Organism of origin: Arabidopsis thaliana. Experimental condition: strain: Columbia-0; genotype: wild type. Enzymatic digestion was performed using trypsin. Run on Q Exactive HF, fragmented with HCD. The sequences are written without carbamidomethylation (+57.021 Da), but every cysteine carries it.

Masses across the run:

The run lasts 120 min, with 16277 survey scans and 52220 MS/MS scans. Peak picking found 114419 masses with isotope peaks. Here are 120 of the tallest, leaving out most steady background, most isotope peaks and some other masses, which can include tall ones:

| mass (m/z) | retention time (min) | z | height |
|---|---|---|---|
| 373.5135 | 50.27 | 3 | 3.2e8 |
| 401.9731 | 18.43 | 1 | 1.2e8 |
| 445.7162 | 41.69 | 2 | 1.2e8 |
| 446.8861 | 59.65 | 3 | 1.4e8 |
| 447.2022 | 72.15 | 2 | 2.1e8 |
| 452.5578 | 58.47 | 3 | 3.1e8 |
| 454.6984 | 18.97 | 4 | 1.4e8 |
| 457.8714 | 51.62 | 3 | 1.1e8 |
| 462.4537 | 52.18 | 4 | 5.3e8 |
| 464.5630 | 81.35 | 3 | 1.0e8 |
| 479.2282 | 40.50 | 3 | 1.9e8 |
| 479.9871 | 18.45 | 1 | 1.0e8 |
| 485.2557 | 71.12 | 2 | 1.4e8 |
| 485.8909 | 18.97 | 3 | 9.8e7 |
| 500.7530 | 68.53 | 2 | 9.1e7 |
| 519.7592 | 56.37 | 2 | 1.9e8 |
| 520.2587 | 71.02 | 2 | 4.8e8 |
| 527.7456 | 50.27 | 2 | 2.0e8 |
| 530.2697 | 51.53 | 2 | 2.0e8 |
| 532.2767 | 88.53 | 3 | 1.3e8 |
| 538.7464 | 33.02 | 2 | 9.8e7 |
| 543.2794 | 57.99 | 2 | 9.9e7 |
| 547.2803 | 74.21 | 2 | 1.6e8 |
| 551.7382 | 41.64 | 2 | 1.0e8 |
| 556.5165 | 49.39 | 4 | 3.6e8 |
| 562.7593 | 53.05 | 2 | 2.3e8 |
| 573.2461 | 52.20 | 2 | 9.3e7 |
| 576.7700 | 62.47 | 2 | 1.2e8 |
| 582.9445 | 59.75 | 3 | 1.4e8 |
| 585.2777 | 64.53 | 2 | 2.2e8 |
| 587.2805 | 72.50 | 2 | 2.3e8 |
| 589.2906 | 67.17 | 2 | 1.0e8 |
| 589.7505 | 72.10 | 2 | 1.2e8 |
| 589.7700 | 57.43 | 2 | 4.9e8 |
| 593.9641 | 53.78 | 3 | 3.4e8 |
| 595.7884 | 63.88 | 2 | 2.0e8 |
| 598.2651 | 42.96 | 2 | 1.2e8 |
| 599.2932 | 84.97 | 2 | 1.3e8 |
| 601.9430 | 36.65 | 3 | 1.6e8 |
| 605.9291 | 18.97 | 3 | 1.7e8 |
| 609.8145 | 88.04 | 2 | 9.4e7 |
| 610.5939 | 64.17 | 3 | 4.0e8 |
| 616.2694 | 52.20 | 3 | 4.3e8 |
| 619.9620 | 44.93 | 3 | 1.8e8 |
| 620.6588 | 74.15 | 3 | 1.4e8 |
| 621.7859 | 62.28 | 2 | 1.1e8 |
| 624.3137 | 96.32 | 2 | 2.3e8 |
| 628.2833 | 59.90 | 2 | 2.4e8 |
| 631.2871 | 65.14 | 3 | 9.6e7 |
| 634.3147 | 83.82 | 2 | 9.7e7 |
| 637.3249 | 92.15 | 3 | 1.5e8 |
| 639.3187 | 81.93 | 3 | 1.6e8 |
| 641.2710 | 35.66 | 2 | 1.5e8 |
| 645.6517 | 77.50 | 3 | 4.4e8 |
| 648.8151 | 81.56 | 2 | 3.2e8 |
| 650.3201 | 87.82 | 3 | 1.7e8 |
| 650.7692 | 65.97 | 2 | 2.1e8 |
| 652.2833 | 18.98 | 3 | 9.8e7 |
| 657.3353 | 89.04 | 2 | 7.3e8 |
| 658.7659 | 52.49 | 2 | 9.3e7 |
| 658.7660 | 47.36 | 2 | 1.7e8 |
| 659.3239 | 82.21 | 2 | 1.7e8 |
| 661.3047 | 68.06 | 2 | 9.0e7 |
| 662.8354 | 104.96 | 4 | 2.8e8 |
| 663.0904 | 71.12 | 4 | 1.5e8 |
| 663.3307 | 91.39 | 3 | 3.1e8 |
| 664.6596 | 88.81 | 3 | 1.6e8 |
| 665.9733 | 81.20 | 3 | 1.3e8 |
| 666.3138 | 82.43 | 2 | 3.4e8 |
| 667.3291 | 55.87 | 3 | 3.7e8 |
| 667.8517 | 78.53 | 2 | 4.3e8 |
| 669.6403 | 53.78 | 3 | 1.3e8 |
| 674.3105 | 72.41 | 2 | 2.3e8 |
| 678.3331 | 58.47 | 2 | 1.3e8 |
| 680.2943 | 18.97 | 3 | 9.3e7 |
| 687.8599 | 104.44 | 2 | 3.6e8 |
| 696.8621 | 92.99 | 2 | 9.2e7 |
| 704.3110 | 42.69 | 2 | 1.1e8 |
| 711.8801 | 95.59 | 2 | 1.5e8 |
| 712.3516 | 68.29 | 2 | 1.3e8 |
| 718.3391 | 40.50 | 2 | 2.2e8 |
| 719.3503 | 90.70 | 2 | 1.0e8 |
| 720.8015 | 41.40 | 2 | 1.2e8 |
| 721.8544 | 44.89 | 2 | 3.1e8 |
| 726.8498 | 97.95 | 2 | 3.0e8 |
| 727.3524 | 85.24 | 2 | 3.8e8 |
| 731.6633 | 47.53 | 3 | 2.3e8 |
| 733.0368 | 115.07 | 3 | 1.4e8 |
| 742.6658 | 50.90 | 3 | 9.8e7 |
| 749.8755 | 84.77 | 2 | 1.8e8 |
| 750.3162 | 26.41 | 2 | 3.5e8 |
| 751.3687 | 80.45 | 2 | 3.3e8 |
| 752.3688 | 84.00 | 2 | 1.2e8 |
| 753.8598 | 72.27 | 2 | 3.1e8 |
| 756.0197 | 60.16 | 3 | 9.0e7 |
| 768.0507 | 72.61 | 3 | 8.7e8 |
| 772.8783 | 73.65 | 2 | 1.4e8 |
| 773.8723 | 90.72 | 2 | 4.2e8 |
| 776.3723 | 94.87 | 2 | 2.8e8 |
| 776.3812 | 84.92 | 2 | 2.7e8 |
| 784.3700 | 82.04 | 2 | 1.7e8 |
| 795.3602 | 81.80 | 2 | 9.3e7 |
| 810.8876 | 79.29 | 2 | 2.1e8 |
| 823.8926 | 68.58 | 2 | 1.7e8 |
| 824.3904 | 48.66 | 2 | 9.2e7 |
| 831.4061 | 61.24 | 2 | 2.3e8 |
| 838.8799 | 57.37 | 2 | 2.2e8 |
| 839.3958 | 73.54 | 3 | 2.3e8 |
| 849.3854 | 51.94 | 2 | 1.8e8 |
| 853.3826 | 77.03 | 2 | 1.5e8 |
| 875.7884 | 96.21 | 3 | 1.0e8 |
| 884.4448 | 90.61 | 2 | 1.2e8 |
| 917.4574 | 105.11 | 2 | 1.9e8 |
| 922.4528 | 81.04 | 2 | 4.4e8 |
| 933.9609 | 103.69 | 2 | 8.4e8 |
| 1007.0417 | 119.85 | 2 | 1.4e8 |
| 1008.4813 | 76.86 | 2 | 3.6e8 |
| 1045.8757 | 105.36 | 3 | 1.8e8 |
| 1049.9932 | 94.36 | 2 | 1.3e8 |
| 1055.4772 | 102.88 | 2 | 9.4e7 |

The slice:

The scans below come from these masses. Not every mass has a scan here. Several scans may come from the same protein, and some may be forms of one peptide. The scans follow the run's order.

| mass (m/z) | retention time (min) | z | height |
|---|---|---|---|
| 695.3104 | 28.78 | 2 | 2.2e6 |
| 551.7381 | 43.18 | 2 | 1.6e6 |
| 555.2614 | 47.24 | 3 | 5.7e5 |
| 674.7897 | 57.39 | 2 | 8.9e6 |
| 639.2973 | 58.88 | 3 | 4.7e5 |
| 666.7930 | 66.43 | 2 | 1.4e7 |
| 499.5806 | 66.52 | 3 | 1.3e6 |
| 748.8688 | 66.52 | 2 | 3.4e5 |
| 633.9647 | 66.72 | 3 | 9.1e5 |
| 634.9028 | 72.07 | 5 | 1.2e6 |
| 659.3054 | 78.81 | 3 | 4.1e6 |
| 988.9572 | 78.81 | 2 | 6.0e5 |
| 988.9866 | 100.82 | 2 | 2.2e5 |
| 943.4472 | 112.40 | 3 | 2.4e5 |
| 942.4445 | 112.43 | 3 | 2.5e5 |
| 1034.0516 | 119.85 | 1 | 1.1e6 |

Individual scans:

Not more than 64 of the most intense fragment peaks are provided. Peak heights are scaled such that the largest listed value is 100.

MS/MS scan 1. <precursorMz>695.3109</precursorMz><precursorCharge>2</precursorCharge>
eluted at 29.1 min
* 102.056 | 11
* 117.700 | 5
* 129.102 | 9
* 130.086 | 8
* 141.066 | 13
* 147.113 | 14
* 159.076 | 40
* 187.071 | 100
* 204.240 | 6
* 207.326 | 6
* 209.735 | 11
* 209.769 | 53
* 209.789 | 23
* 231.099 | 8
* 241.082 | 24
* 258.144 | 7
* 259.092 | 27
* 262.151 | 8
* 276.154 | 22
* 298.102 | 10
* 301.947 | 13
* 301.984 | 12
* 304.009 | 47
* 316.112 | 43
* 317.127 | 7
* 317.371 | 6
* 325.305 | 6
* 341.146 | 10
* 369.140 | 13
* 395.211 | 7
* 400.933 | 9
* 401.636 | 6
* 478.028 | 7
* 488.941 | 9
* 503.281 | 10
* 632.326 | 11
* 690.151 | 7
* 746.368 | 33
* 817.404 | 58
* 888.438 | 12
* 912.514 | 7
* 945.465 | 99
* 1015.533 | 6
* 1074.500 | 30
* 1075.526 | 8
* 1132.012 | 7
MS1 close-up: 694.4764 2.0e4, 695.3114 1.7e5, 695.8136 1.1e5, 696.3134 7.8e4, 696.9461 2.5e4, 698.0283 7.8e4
Explained peaks: 147.113 = y1+ +K, 276.154 = y2+ +E, 503.281 = y4+ +NI, 632.326 = y5+ +E, 746.368 = y6+ +N, 817.404 = y7+ +A, 888.438 = y8+ +A, 945.465 = y9+ +G, 1074.500 = y10+ +E, 187.071 = b2+ +GE, 316.112 = b3+ +E, 129.102 = y1-H2O+, 130.086 = y1-NH3+, 258.144 = y2-H2O+, 298.102 = b3-H2O+, 159.076 = a2+, 231.099 = int EE-CO, 241.082 = int EE-H2O, 259.092 = int EE, 102.056 = immonium E
Shortlist:
  GEEEGAANENIEK | 0.99

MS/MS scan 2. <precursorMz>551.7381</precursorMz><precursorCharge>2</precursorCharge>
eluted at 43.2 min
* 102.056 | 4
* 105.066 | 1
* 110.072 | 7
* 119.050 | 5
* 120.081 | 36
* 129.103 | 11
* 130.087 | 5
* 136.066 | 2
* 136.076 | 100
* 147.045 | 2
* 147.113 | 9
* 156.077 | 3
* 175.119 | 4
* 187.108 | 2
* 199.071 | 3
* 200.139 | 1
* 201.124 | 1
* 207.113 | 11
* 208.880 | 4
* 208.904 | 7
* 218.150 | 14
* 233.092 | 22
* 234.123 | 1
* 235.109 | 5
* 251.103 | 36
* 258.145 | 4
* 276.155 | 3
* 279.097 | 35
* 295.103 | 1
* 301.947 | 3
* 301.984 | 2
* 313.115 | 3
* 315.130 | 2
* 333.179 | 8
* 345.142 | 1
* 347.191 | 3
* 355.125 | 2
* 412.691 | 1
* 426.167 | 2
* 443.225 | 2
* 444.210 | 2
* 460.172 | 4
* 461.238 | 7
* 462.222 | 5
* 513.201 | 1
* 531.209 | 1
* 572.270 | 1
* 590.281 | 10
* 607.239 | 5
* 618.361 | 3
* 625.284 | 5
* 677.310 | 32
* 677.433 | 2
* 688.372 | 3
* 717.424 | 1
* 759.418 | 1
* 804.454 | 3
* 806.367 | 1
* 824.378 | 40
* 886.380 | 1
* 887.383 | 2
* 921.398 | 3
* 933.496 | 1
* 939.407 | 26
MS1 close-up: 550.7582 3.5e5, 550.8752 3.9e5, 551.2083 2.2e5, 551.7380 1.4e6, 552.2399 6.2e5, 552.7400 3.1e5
Explained peaks: 147.113 = y1+ +K, 218.150 = y2+ +A, 333.179 = y3+ +D, 461.238 = y4+ +Q, 590.281 = y5+ +E, 677.310 = y6+ +S, 824.378 = y7+ +F, 412.691 = y7++, 939.407 = y8+ +D, 279.097 = b2+ +YD, 426.167 = b3+ +F, 513.201 = b4+ +S, 129.103 = y1-H2O+, 130.087 = y1-NH3+, 200.139 = y2-H2O+, 201.124 = y2-NH3+, 443.225 = y4-H2O+, 444.210 = y4-NH3+, 572.270 = y5-H2O+, 806.367 = y7-H2O+, 921.398 = y8-H2O+, 251.103 = a2+, 207.113 = int FS-CO, 235.109 = int FS, 315.130 = int QDA, 345.142 = int SEQ, 102.056 = immonium E, 120.081 = immonium F, 136.076 = immonium Y
Shortlist:
  YDFSEQDAK | 0.99

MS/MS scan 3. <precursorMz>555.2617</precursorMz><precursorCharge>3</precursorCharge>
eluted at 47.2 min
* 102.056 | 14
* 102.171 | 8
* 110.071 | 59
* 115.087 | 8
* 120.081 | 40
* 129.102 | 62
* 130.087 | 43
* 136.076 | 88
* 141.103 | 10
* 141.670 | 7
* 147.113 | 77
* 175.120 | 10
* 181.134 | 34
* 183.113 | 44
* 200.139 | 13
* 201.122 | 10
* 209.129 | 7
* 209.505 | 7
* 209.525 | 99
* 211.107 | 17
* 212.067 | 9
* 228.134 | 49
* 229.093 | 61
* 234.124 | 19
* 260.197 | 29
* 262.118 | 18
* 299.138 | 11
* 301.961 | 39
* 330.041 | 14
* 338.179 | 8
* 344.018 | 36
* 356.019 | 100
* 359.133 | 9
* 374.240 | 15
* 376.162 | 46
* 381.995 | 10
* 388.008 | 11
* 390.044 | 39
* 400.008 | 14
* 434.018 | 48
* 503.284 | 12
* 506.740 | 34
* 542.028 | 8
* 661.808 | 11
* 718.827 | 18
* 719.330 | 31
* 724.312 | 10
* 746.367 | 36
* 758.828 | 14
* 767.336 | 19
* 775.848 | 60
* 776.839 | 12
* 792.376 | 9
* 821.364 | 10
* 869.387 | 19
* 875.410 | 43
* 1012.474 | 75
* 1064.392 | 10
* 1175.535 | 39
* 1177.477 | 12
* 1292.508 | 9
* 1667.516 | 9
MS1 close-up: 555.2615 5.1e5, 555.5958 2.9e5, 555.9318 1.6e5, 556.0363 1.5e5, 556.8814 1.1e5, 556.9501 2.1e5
Explained peaks: 147.113 = y1+ +K, 260.197 = y2+ +I, 374.240 = y3+ +N, 503.284 = y4+ +E, 746.367 = y6+ +NE, 875.410 = y7+ +E, 1012.474 = y8+ +H, 506.740 = y8++, 1175.535 = y9+ +Y, 661.808 = y10++ +F, 718.827 = y11++ +N, 775.848 = y12++ +N, 228.134 = b2+ +IN, 129.102 = y1-H2O+, 130.087 = y1-NH3+, 767.336 = y12-NH3++, 211.107 = b2-NH3+, 200.139 = a2+, 229.093 = int NN, 234.124 = int NF-CO, 262.118 = int NF, 376.162 = int NNF, 102.056 = immonium E, 110.071 = immonium H, 120.081 = immonium F, 136.076 = immonium Y
Shortlist:
  INNFYHENEENIK | 0.99

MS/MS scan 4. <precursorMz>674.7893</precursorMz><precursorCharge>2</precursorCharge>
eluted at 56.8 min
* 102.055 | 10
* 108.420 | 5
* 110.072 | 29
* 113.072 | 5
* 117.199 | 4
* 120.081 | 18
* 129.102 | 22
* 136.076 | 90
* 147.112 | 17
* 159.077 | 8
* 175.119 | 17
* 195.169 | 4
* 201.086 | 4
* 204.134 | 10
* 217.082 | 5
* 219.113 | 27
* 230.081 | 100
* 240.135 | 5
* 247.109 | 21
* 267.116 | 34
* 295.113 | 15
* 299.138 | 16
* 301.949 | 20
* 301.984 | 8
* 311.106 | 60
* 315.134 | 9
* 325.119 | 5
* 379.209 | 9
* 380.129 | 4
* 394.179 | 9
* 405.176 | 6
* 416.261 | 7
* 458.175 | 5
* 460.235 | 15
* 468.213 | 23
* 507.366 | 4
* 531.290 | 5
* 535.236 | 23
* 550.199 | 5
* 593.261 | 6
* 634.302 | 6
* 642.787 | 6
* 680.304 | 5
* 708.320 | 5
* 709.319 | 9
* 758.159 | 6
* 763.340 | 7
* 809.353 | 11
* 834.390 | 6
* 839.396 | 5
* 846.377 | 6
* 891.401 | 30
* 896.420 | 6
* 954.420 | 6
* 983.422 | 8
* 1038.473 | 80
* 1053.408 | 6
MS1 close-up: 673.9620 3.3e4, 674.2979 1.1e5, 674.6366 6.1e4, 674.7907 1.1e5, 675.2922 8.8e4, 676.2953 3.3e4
Explained peaks: 147.112 = y1+ +K, 204.134 = y2+ +G, 535.236 = y5+ +TDD, 634.302 = y6+ +V, 763.340 = y7+ +E, 834.390 = y8+ +A, 891.401 = y9+ +G, 1038.473 = y10+ +F, 593.261 = y11++ +M[Oxidation], 311.106 = b2+ +YM[Oxidation], 458.175 = b3+ +F, 129.102 = y1-H2O+, 247.109 = b2-CH4SO+, 394.179 = b3-CH4SO+, 642.787 = prec-CH4SO++, 405.176 = int FGAE, 102.055 = immonium E, 120.081 = immonium F, 136.076 = immonium Y
Shortlist:
  YM[Oxidation]FGAEVTDDGK | 0.99

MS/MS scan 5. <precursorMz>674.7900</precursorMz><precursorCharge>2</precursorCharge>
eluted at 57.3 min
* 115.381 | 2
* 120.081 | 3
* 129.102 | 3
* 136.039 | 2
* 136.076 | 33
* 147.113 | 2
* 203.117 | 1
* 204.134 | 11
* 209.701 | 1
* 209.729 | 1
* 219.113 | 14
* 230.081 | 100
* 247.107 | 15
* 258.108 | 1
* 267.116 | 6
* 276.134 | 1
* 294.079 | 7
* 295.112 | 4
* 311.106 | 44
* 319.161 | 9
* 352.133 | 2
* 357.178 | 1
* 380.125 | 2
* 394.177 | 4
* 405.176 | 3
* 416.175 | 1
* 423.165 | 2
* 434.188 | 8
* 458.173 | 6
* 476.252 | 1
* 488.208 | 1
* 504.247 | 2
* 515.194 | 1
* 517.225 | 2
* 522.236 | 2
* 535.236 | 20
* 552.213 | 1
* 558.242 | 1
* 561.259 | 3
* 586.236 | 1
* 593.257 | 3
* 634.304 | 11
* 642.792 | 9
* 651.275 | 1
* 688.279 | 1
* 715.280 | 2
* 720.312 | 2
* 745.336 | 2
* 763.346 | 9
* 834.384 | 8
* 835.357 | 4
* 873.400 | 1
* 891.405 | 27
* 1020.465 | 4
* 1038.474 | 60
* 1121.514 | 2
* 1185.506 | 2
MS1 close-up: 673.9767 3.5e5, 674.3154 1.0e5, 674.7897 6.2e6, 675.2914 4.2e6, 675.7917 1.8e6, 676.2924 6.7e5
Same precursor as scan 4. Recurring here: scan 4's y2+, y5+, y6+, y7+, y8+, y9+, y10+ and y11++.
Explained peaks: 147.113 = y1+ +K, 204.134 = y2+ +G, 319.161 = y3+ +D, 434.188 = y4+ +D, 535.236 = y5+ +T, 634.304 = y6+ +V, 763.346 = y7+ +E, 834.384 = y8+ +A, 891.405 = y9+ +G, 1038.474 = y10+ +F, 1185.506 = y11+ +M[Oxidation], 593.257 = y11++, 311.106 = b2+ +YM[Oxidation], 458.173 = b3+ +F, 515.194 = b4+ +G, 586.236 = b5+ +A, 715.280 = b6+ +E, 129.102 = y1-H2O+, 416.175 = y4-H2O+, 517.225 = y5-H2O+, 745.336 = y7-H2O+, 873.400 = y9-H2O+, 1020.465 = y10-H2O+, 1121.514 = y11-CH4SO+, 561.259 = y11-CH4SO++, 247.107 = b2-CH4SO+, 394.177 = b3-CH4SO+, 522.236 = b5-CH4SO+, 651.275 = b6-CH4SO+, 558.242 = a5+, 642.792 = prec-CH4SO++, 258.108 = int GAE, 267.116 = int M[Oxidation]F-CO, 276.134 = int FGA, 295.112 = int M[Oxidation]F, 352.133 = int M[Oxidation]FG, 357.178 = int GAEV, 405.176 = int FGAE, 120.081 = immonium F, 136.076 = immonium Y
Shortlist:
  YM[Oxidation]FGAEVTDDGK | 0.99

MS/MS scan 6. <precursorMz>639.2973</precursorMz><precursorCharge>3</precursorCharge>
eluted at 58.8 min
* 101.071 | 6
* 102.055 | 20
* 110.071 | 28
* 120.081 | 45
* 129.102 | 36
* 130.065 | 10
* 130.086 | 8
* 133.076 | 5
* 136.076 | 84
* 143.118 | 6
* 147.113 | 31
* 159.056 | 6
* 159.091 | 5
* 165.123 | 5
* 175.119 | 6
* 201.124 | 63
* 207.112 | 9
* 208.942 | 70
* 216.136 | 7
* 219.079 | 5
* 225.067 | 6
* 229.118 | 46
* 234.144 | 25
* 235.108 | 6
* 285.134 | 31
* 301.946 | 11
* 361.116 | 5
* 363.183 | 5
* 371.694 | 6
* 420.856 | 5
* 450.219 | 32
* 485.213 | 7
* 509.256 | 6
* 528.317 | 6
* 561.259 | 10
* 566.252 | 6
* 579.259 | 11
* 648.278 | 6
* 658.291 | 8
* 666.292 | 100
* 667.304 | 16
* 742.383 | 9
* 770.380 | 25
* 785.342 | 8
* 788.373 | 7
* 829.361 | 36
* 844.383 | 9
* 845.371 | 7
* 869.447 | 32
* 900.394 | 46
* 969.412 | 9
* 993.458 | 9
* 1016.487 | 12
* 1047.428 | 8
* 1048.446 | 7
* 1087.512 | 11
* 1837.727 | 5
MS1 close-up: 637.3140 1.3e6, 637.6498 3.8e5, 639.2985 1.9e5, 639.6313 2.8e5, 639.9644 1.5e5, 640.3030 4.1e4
Explained peaks: 147.113 = y1+ +K, 234.144 = y2+ +S, 363.183 = y3+ +E, 450.219 = y4+ +S, 579.259 = y5+ +E, 666.292 = y6+ +S, 829.361 = y7+ +Y, 900.394 = y8+ +A, 1047.428 = y9+ +M[Oxidation], 844.383 = y15++, 229.118 = b2+ +VE, 770.380 = b7+, 869.447 = b8+ +V, 1016.487 = b9+ +M[Oxidation], 1087.512 = b10+ +A, 129.102 = y1-H2O+, 130.086 = y1-NH3+, 216.136 = y2-H2O+, 648.278 = y6-H2O+, 201.124 = a2+, 742.383 = a7+, 207.112 = int AY-CO, 219.079 = int M[Oxidation]A, 235.108 = int AY, 102.055 = immonium E, 110.071 = immonium H, 136.076 = immonium Y
Shortlist:
  VEAYHGLVM[Oxidation]AYSESESK | 0.99

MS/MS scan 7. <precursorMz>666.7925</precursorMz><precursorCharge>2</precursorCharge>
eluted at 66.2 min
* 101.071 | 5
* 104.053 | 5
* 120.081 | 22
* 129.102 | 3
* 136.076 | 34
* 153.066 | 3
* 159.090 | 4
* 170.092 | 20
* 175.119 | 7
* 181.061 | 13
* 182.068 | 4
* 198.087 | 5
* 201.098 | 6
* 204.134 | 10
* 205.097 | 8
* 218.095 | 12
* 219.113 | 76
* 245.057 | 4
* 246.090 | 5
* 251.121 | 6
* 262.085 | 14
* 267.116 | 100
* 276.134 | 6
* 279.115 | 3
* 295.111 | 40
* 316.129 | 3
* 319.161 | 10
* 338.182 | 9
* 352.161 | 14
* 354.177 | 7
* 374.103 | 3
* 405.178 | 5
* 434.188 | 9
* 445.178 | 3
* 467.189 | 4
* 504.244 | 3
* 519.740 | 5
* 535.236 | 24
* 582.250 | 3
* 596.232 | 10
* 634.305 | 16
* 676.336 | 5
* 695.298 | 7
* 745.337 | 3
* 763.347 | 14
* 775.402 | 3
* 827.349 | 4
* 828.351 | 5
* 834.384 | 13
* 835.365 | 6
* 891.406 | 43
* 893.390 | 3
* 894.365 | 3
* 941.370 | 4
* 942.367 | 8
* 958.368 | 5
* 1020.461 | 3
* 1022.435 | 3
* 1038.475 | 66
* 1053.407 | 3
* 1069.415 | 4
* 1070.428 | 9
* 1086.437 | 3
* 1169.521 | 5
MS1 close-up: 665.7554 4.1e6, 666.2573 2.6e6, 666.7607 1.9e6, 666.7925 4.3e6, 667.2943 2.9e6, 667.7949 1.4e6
Relative to scan 4, this peptide measures about 15.99 Da lighter. The peaks in common include scan 4's y2+, y5+, y6+, y7+, y8+, y9+ and y10+. Moved by the same mass: scan 4's b2+ to 295.111.
Explained peaks: 204.134 = y2+ +GK, 319.161 = y3+ +D, 434.188 = y4+ +D, 535.236 = y5+ +T, 634.305 = y6+ +V, 763.347 = y7+ +E, 834.384 = y8+ +A, 891.406 = y9+ +G, 1038.475 = y10+ +F, 519.740 = y10++, 1169.521 = y11+ +M, 295.111 = b2+ +YM, 129.102 = y1-H2O+, 745.337 = y7-H2O+, 1020.461 = y10-H2O+, 267.116 = a2+, 205.097 = int FG, 251.121 = int MF-CO, 276.134 = int FGA, 279.115 = int MF, 405.178 = int FGAE, 104.053 = immonium M, 120.081 = immonium F, 136.076 = immonium Y
Shortlist:
  YMFGAEVTDDGK | 0.99

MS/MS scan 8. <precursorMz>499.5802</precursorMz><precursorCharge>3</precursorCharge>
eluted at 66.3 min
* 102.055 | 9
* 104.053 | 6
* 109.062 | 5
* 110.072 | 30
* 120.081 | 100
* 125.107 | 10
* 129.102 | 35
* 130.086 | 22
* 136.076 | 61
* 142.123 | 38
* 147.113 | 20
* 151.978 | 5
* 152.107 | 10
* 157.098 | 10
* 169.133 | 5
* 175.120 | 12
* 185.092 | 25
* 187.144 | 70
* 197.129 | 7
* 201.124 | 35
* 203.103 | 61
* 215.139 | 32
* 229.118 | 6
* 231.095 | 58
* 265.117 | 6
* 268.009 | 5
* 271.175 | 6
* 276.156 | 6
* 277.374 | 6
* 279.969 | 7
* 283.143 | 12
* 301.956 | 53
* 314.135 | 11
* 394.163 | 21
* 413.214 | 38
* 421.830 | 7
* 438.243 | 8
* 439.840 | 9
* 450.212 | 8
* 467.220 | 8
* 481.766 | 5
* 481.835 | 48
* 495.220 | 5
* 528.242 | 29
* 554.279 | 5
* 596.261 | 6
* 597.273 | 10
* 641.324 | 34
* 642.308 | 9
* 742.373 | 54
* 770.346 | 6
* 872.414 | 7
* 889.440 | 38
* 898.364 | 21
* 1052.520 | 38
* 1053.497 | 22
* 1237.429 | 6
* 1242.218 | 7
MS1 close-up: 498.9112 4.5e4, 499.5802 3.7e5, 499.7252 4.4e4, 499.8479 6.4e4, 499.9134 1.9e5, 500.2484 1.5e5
Explained peaks: 147.113 = y1+ +K, 276.156 = y2+ +E, 413.214 = y3+ +H, 528.242 = y4+ +D, 641.324 = y5+ +L, 742.373 = y6+ +T, 889.440 = y7+ +F, 215.139 = b2+ +LT, 129.102 = y1-H2O+, 130.086 = y1-NH3+, 872.414 = y7-NH3+, 197.129 = b2-H2O+, 187.144 = a2+, 185.092 = int TT-H2O, 201.124 = int LD-CO, 203.103 = int TT, 229.118 = int LD, 231.095 = int TE, 394.163 = int TEY, 495.220 = int LDHE, 102.055 = immonium E, 110.072 = immonium H, 120.081 = immonium F, 136.076 = immonium Y
Shortlist:
  LTTEYFTLDHEK | 0.99

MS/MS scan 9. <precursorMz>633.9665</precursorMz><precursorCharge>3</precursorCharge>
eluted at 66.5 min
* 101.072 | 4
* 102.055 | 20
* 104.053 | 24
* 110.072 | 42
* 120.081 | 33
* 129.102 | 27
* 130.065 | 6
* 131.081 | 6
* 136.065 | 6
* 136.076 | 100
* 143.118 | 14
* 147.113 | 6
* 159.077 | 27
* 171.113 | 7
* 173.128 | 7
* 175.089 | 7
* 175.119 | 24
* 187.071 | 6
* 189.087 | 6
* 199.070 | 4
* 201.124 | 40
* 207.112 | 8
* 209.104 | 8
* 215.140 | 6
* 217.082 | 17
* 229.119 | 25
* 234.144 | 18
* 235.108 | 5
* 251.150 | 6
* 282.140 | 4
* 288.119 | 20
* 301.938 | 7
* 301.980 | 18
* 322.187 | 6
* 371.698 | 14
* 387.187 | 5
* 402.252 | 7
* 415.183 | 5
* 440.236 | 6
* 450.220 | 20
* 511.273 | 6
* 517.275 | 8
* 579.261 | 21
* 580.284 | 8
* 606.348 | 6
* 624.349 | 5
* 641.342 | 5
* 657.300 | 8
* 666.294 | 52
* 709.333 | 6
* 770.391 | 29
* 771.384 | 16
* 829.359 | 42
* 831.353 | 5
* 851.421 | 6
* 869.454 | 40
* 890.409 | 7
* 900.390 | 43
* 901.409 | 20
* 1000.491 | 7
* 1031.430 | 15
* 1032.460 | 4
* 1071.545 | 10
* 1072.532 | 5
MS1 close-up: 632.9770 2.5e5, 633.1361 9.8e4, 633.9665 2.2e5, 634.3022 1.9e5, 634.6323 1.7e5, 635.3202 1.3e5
Compared with scan 6, this peptide measures about 15.99 Da lighter. Recurring here: that scan's b8+, y1+, y2+, y4+, y5+, y6+, y7+ and y8+. Shifted by that mass: that scan's b9+ to 1000.491, y9+ to 1031.430.
Explained peaks: 147.113 = y1+ +K, 234.144 = y2+ +S, 450.220 = y4+ +SE, 579.261 = y5+ +E, 666.294 = y6+ +S, 829.359 = y7+ +Y, 415.183 = y7++, 900.390 = y8+ +A, 1031.430 = y9+ +M, 229.119 = b2+ +VE, 657.300 = b6+, 770.391 = b7+ +L, 869.454 = b8+ +V, 1000.491 = b9+ +M, 129.102 = y1-H2O+, 201.124 = a2+, 143.118 = int GL-CO, 171.113 = int GL, 189.087 = int SE-CO, 199.070 = int SE-H2O, 207.112 = int AY-CO, 217.082 = int SE, 235.108 = int AY, 102.055 = immonium E, 104.053 = immonium M, 110.072 = immonium H, 136.076 = immonium Y
Shortlist:
  VEAYHGLVMAYSESESK | 0.99

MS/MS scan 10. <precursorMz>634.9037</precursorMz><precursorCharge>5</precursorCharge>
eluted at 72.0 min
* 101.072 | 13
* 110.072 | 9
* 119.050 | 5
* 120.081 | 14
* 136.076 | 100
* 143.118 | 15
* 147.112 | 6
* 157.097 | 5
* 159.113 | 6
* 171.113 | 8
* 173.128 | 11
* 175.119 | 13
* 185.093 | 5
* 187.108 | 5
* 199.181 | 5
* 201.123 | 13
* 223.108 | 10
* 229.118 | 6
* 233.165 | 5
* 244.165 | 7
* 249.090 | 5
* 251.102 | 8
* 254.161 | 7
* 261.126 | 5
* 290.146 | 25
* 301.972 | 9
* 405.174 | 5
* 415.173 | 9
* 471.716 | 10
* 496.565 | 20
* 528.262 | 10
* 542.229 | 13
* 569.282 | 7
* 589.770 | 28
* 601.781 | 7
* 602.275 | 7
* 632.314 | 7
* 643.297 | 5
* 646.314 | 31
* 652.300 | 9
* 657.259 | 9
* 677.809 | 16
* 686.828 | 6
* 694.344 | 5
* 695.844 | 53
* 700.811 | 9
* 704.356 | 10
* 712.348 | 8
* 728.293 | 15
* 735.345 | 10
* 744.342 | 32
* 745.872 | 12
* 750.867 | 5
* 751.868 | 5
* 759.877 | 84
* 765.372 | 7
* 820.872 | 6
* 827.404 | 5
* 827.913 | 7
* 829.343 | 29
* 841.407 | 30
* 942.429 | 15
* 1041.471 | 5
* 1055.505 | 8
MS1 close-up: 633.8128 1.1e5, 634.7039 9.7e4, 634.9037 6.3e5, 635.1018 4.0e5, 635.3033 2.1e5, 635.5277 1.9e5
Explained peaks: 175.119 = y1+ +R, 290.146 = y2+ +D, 405.174 = y3+ +D, 542.229 = y4+ +H, 657.259 = y5+ +D, 728.293 = y6+ +A, 829.343 = y7+ +T, 415.173 = y7++, 942.429 = y8+ +L, 471.716 = y8++, 1055.505 = y9+ +L, 528.262 = y9++, 601.781 = y10++ +M[Oxidation], 652.300 = y11++ +T, 744.342 = y13++ +PS, 496.565 = y13+++, 254.161 = b2+ +RP, 569.282 = b4+ +WE, 1041.471 = b8+, 589.770 = b9++ +H, 646.314 = b10++ +L, 695.844 = b11++ +V, 759.877 = b12++ +Q, 841.407 = b13++ +Y, 643.297 = y11-H2O++, 712.348 = y13-CH4SO++, 735.345 = y13-H2O++, 750.867 = b12-H2O++, 157.097 = int PS-CO, 185.093 = int PS, 249.090 = int TM[Oxidation], 261.126 = int YP, 101.072 = immonium Q, 110.072 = immonium H, 136.076 = immonium Y
Shortlist:
  RPWEQQTDHLVQYPSTM[Oxidation]LLTADHDDR with an M+2 precursor | 0.99

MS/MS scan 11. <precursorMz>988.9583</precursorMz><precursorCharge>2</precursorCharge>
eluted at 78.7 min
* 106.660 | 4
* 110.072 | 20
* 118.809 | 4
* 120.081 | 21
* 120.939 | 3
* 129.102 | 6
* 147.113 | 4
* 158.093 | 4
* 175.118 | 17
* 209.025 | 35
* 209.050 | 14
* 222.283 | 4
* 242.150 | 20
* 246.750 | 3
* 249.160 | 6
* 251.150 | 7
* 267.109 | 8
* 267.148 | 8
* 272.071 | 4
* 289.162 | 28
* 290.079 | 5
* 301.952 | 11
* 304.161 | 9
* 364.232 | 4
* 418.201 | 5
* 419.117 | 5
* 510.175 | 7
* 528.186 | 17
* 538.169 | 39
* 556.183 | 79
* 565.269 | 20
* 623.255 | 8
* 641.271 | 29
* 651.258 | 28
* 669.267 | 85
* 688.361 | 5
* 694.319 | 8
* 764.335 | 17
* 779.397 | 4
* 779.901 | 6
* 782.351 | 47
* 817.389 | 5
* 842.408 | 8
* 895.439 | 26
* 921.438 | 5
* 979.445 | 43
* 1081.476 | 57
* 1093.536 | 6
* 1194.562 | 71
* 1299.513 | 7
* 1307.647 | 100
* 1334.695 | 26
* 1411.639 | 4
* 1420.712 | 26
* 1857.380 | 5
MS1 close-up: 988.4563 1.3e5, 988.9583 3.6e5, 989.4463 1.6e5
Explained peaks: 175.118 = y1+ +R, 289.162 = y3+ +GG, 418.201 = y4+ +E, 565.269 = y5+ +F, 694.319 = y6+ +E, 921.438 = y8+ +NL, 1081.476 = y9+ +C, 1194.562 = y10+ +I, 1307.647 = y11+ +I, 1420.712 = y12+ +I, 779.397 = y13++ +H, 290.079 = b2+ +EC, 419.117 = b3+ +E, 556.183 = b4+ +H, 669.267 = b5+ +I, 782.351 = b6+ +I, 895.439 = b7+ +I, 1411.639 = b11+, 158.093 = y1-NH3+, 272.071 = b2-H2O+, 538.169 = b4-H2O+, 651.258 = b5-H2O+, 764.335 = b6-H2O+, 528.186 = a4+, 641.271 = a5+, 979.445 = prec-H2O++, 251.150 = int HI, 267.109 = int EH, 364.232 = int HII, 110.072 = immonium H, 120.081 = immonium F, 779.901 = y13++ isotope
Shortlist:
  ECEHIIICNLEFEGGR with an M+1 precursor | 0.99

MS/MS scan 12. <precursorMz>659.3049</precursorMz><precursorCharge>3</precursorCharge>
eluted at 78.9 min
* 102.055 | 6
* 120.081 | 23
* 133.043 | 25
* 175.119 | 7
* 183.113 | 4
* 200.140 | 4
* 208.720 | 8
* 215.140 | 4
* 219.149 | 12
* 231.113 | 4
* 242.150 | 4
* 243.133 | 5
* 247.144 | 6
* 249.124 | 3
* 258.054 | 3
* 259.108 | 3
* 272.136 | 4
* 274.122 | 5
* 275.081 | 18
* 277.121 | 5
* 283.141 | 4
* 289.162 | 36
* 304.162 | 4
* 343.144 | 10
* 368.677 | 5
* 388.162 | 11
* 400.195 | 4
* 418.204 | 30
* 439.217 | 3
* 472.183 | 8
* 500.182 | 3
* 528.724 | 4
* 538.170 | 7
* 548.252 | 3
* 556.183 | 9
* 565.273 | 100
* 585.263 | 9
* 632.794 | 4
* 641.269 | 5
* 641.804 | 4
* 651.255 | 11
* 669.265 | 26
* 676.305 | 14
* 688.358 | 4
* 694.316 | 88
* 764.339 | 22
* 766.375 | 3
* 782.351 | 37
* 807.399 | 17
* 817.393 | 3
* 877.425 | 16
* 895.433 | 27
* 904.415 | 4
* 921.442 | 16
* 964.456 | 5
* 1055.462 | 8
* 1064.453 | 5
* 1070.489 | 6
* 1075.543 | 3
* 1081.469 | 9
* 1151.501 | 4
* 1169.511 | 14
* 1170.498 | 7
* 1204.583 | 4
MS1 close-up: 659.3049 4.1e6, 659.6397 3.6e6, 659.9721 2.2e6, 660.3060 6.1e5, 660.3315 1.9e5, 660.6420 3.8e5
Explained peaks: 175.119 = y1+ +R, 289.162 = y3+ +GG, 418.204 = y4+ +E, 565.273 = y5+ +F, 283.141 = y5++, 694.316 = y6+ +E, 807.399 = y7+ +L, 921.442 = y8+ +N, 1081.469 = y9+ +C, 556.183 = b4+, 669.265 = b5+ +I, 782.351 = b6+ +I, 895.433 = b7+ +I, 1055.462 = b8+ +C, 1169.511 = b9+ +N, 585.263 = b9++, 641.804 = b10++ +L, 272.136 = y3-NH3+, 400.195 = y4-H2O+, 548.252 = y5-NH3+, 676.305 = y6-H2O+, 904.415 = y8-NH3+, 1064.453 = y9-NH3+, 538.170 = b4-H2O+, 651.255 = b5-H2O+, 764.339 = b6-H2O+, 877.425 = b7-H2O+, 439.217 = b7-H2O++, 1151.501 = b9-H2O+, 632.794 = b10-H2O++, 102.055 = a1+, 641.269 = a5+, 215.140 = int LE-CO, 243.133 = int LE, 274.122 = int IC, 275.081 = int CN, 388.162 = int ICN, 120.081 = immonium F, 133.043 = immonium C(cam)
Shortlist:
  ECEHIIICNLEFEGGR | 0.99

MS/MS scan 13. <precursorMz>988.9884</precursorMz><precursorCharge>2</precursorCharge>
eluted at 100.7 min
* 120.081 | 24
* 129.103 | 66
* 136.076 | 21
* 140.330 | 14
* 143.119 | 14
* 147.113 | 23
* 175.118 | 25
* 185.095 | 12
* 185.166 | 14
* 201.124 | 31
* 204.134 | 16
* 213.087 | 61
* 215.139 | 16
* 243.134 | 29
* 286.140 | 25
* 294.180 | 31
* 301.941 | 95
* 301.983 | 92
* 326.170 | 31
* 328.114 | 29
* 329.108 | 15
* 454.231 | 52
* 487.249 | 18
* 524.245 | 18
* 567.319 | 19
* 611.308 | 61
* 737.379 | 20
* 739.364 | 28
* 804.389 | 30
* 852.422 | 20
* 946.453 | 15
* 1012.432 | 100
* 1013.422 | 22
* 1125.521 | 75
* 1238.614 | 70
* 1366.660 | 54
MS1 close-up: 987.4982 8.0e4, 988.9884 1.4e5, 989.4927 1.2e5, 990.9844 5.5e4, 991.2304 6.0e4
Explained peaks: 147.113 = y1+ +K, 294.180 = y2+ +F, 737.379 = y6+, 852.422 = y7+ +D, 1012.432 = y8+ +C, 1125.521 = y9+ +I, 1238.614 = y10+ +L, 1366.660 = y11+ +Q, 286.140 = b3+ +VAD, 611.308 = b6+ +PDI, 739.364 = b7+ +Q, 129.103 = y1-H2O+, 143.119 = a2+, 213.087 = int DP, 326.170 = int PDI, 328.114 = int DPD, 454.231 = int PDIQ, 567.319 = int PDIQL, 120.081 = immonium F
Shortlist:
  VADPDIQLICDDTNIFK | 0.99

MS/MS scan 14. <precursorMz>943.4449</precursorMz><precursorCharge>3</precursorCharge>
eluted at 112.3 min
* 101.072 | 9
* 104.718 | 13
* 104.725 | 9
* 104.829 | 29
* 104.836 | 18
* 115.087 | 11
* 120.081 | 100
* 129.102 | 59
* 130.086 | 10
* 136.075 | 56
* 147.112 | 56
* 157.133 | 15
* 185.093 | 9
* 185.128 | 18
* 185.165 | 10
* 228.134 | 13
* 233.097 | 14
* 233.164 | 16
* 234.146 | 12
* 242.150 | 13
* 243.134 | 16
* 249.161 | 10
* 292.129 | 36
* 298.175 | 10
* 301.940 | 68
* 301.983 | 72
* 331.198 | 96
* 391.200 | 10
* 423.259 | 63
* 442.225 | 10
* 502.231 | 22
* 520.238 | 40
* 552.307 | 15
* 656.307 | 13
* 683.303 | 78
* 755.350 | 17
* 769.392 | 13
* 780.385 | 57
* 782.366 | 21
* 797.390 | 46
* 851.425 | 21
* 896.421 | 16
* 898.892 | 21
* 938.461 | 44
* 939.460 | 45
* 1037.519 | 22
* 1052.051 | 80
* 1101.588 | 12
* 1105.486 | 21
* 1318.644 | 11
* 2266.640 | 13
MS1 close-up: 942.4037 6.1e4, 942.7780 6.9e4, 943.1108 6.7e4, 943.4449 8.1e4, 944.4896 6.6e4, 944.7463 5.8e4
Explained peaks: 147.112 = y1+ +K, 234.146 = y2+ +S, 331.198 = y3+ +P, 780.385 = y7+, 851.425 = y8+ +A, 938.461 = y9+ +S, 1037.519 = y10+ +V, 129.102 = y1-H2O+, 130.086 = y1-NH3+, 442.225 = y4-NH3+, 120.081 = b2-H2O++, 683.303 = b12-H2O++, 292.129 = int AGY, 101.072 = immonium Q, 136.075 = immonium Y, 939.460 = y9+ isotope
Shortlist:
  KQNCFDDFISGAEYLVSAGYTQPSK with an M+3 precursor | 0.85
  something unlisted | 0.15

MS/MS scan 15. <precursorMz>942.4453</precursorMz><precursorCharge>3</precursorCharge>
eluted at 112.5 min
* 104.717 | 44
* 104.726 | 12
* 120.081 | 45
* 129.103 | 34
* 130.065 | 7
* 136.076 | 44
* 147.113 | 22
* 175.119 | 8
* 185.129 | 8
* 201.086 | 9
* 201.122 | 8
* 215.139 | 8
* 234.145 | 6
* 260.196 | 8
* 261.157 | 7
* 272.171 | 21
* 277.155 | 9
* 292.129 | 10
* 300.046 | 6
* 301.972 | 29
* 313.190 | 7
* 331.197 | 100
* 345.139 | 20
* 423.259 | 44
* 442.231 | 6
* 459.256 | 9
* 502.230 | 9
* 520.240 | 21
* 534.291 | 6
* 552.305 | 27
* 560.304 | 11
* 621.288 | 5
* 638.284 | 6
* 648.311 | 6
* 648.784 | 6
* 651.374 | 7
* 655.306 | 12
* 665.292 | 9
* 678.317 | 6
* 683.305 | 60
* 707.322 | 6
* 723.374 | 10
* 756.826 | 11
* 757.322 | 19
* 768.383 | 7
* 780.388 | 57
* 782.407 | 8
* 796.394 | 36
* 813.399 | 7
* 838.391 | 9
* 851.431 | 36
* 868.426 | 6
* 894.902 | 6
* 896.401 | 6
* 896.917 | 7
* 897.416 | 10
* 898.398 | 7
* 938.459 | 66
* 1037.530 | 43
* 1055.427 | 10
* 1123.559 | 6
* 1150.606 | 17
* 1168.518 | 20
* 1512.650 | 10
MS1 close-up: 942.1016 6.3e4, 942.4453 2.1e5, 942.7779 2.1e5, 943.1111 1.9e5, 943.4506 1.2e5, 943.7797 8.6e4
Explained peaks: 147.113 = y1+ +K, 234.145 = y2+ +S, 331.197 = y3+ +P, 459.256 = y4+ +Q, 560.304 = y5+ +T, 723.374 = y6+ +Y, 780.388 = y7+ +G, 851.431 = y8+ +A, 938.459 = y9+ +S, 1037.530 = y10+ +V, 1150.606 = y11+ +L, 1055.427 = b8+, 1168.518 = b9+ +I, 1512.650 = b13+, 756.826 = b13++, 894.902 = b15++ +YL, 129.103 = y1-H2O+, 313.190 = y3-H2O+, 442.231 = y4-NH3+, 120.081 = b2-H2O++, 683.305 = b12-H2O++, 201.086 = int AE, 201.122 = int IS, 277.155 = int YL, 292.129 = int AGY, 345.139 = int SGAE, 136.076 = immonium Y, 757.322 = b13++ isotope
Shortlist:
  KQNCFDDFISGAEYLVSAGYTQPSK | 0.99

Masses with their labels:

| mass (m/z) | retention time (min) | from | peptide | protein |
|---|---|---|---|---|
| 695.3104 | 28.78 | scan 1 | GEEEGAANENIEK | non-specific serine/threonine protein kinase (A0A178VD81) |
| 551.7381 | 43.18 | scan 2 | YDFSEQDAK | non-specific serine/threonine protein kinase (A0A178VD81) |
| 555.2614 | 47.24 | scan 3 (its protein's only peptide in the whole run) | INNFYHENEENIK | IQD19 (rests on one peptide) |
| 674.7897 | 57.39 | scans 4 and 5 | YM[Oxidation]FGAEVTDDGK | Prolyl endopeptidase (F4I2A0) |
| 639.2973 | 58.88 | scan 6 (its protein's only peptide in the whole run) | VEAYHGLVM[Oxidation]AYSESESK | Uncharacterized protein T22P11_180 (Q9LZ43) (rests on one peptide) |
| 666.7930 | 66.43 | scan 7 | YMFGAEVTDDGK | Prolyl endopeptidase (F4I2A0) |
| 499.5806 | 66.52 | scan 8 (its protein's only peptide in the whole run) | LTTEYFTLDHEK | GAUT5 (rests on one peptide) |
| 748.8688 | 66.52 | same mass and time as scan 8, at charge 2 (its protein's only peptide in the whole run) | LTTEYFTLDHEK | GAUT5 (rests on one peptide) |
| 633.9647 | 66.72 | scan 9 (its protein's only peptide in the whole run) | VEAYHGLVMAYSESESK | Uncharacterized protein T22P11_180 (Q9LZ43) (rests on one peptide) |
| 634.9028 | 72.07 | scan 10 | RPWEQQTDHLVQYPSTM[Oxidation]LLTADHDDR with an M+2 precursor | Prolyl endopeptidase (F4I2A0) |
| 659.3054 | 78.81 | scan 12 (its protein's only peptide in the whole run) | ECEHIIICNLEFEGGR | T26I12.20 (rests on one peptide) |
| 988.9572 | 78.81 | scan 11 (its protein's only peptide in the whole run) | ECEHIIICNLEFEGGR with an M+1 precursor | T26I12.20 (rests on one peptide) |
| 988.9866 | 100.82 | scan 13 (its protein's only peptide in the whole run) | VADPDIQLICDDTNIFK | PEX4 (rests on one peptide) |
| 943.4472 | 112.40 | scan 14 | KQNCFDDFISGAEYLVSAGYTQPSK with an M+3 precursor | Prolyl endopeptidase (F4I2A0) |
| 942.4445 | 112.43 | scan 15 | KQNCFDDFISGAEYLVSAGYTQPSK | Prolyl endopeptidase (F4I2A0) |
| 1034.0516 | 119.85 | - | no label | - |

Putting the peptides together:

- Scans 1 and 2: 2 peptides of non-specific serine/threonine protein kinase (AXX17_At3g38670, A0A178VD81). These scans cover residues 444-452 and 499-511 of its 549 residues.
- Scans 4, 5, 7, 10, 14 and 15: 3 peptides of Prolyl endopeptidase (At1g76140, F4I2A0). These scans cover residues 308-319, 601-625 and 700-725 of its 795 residues.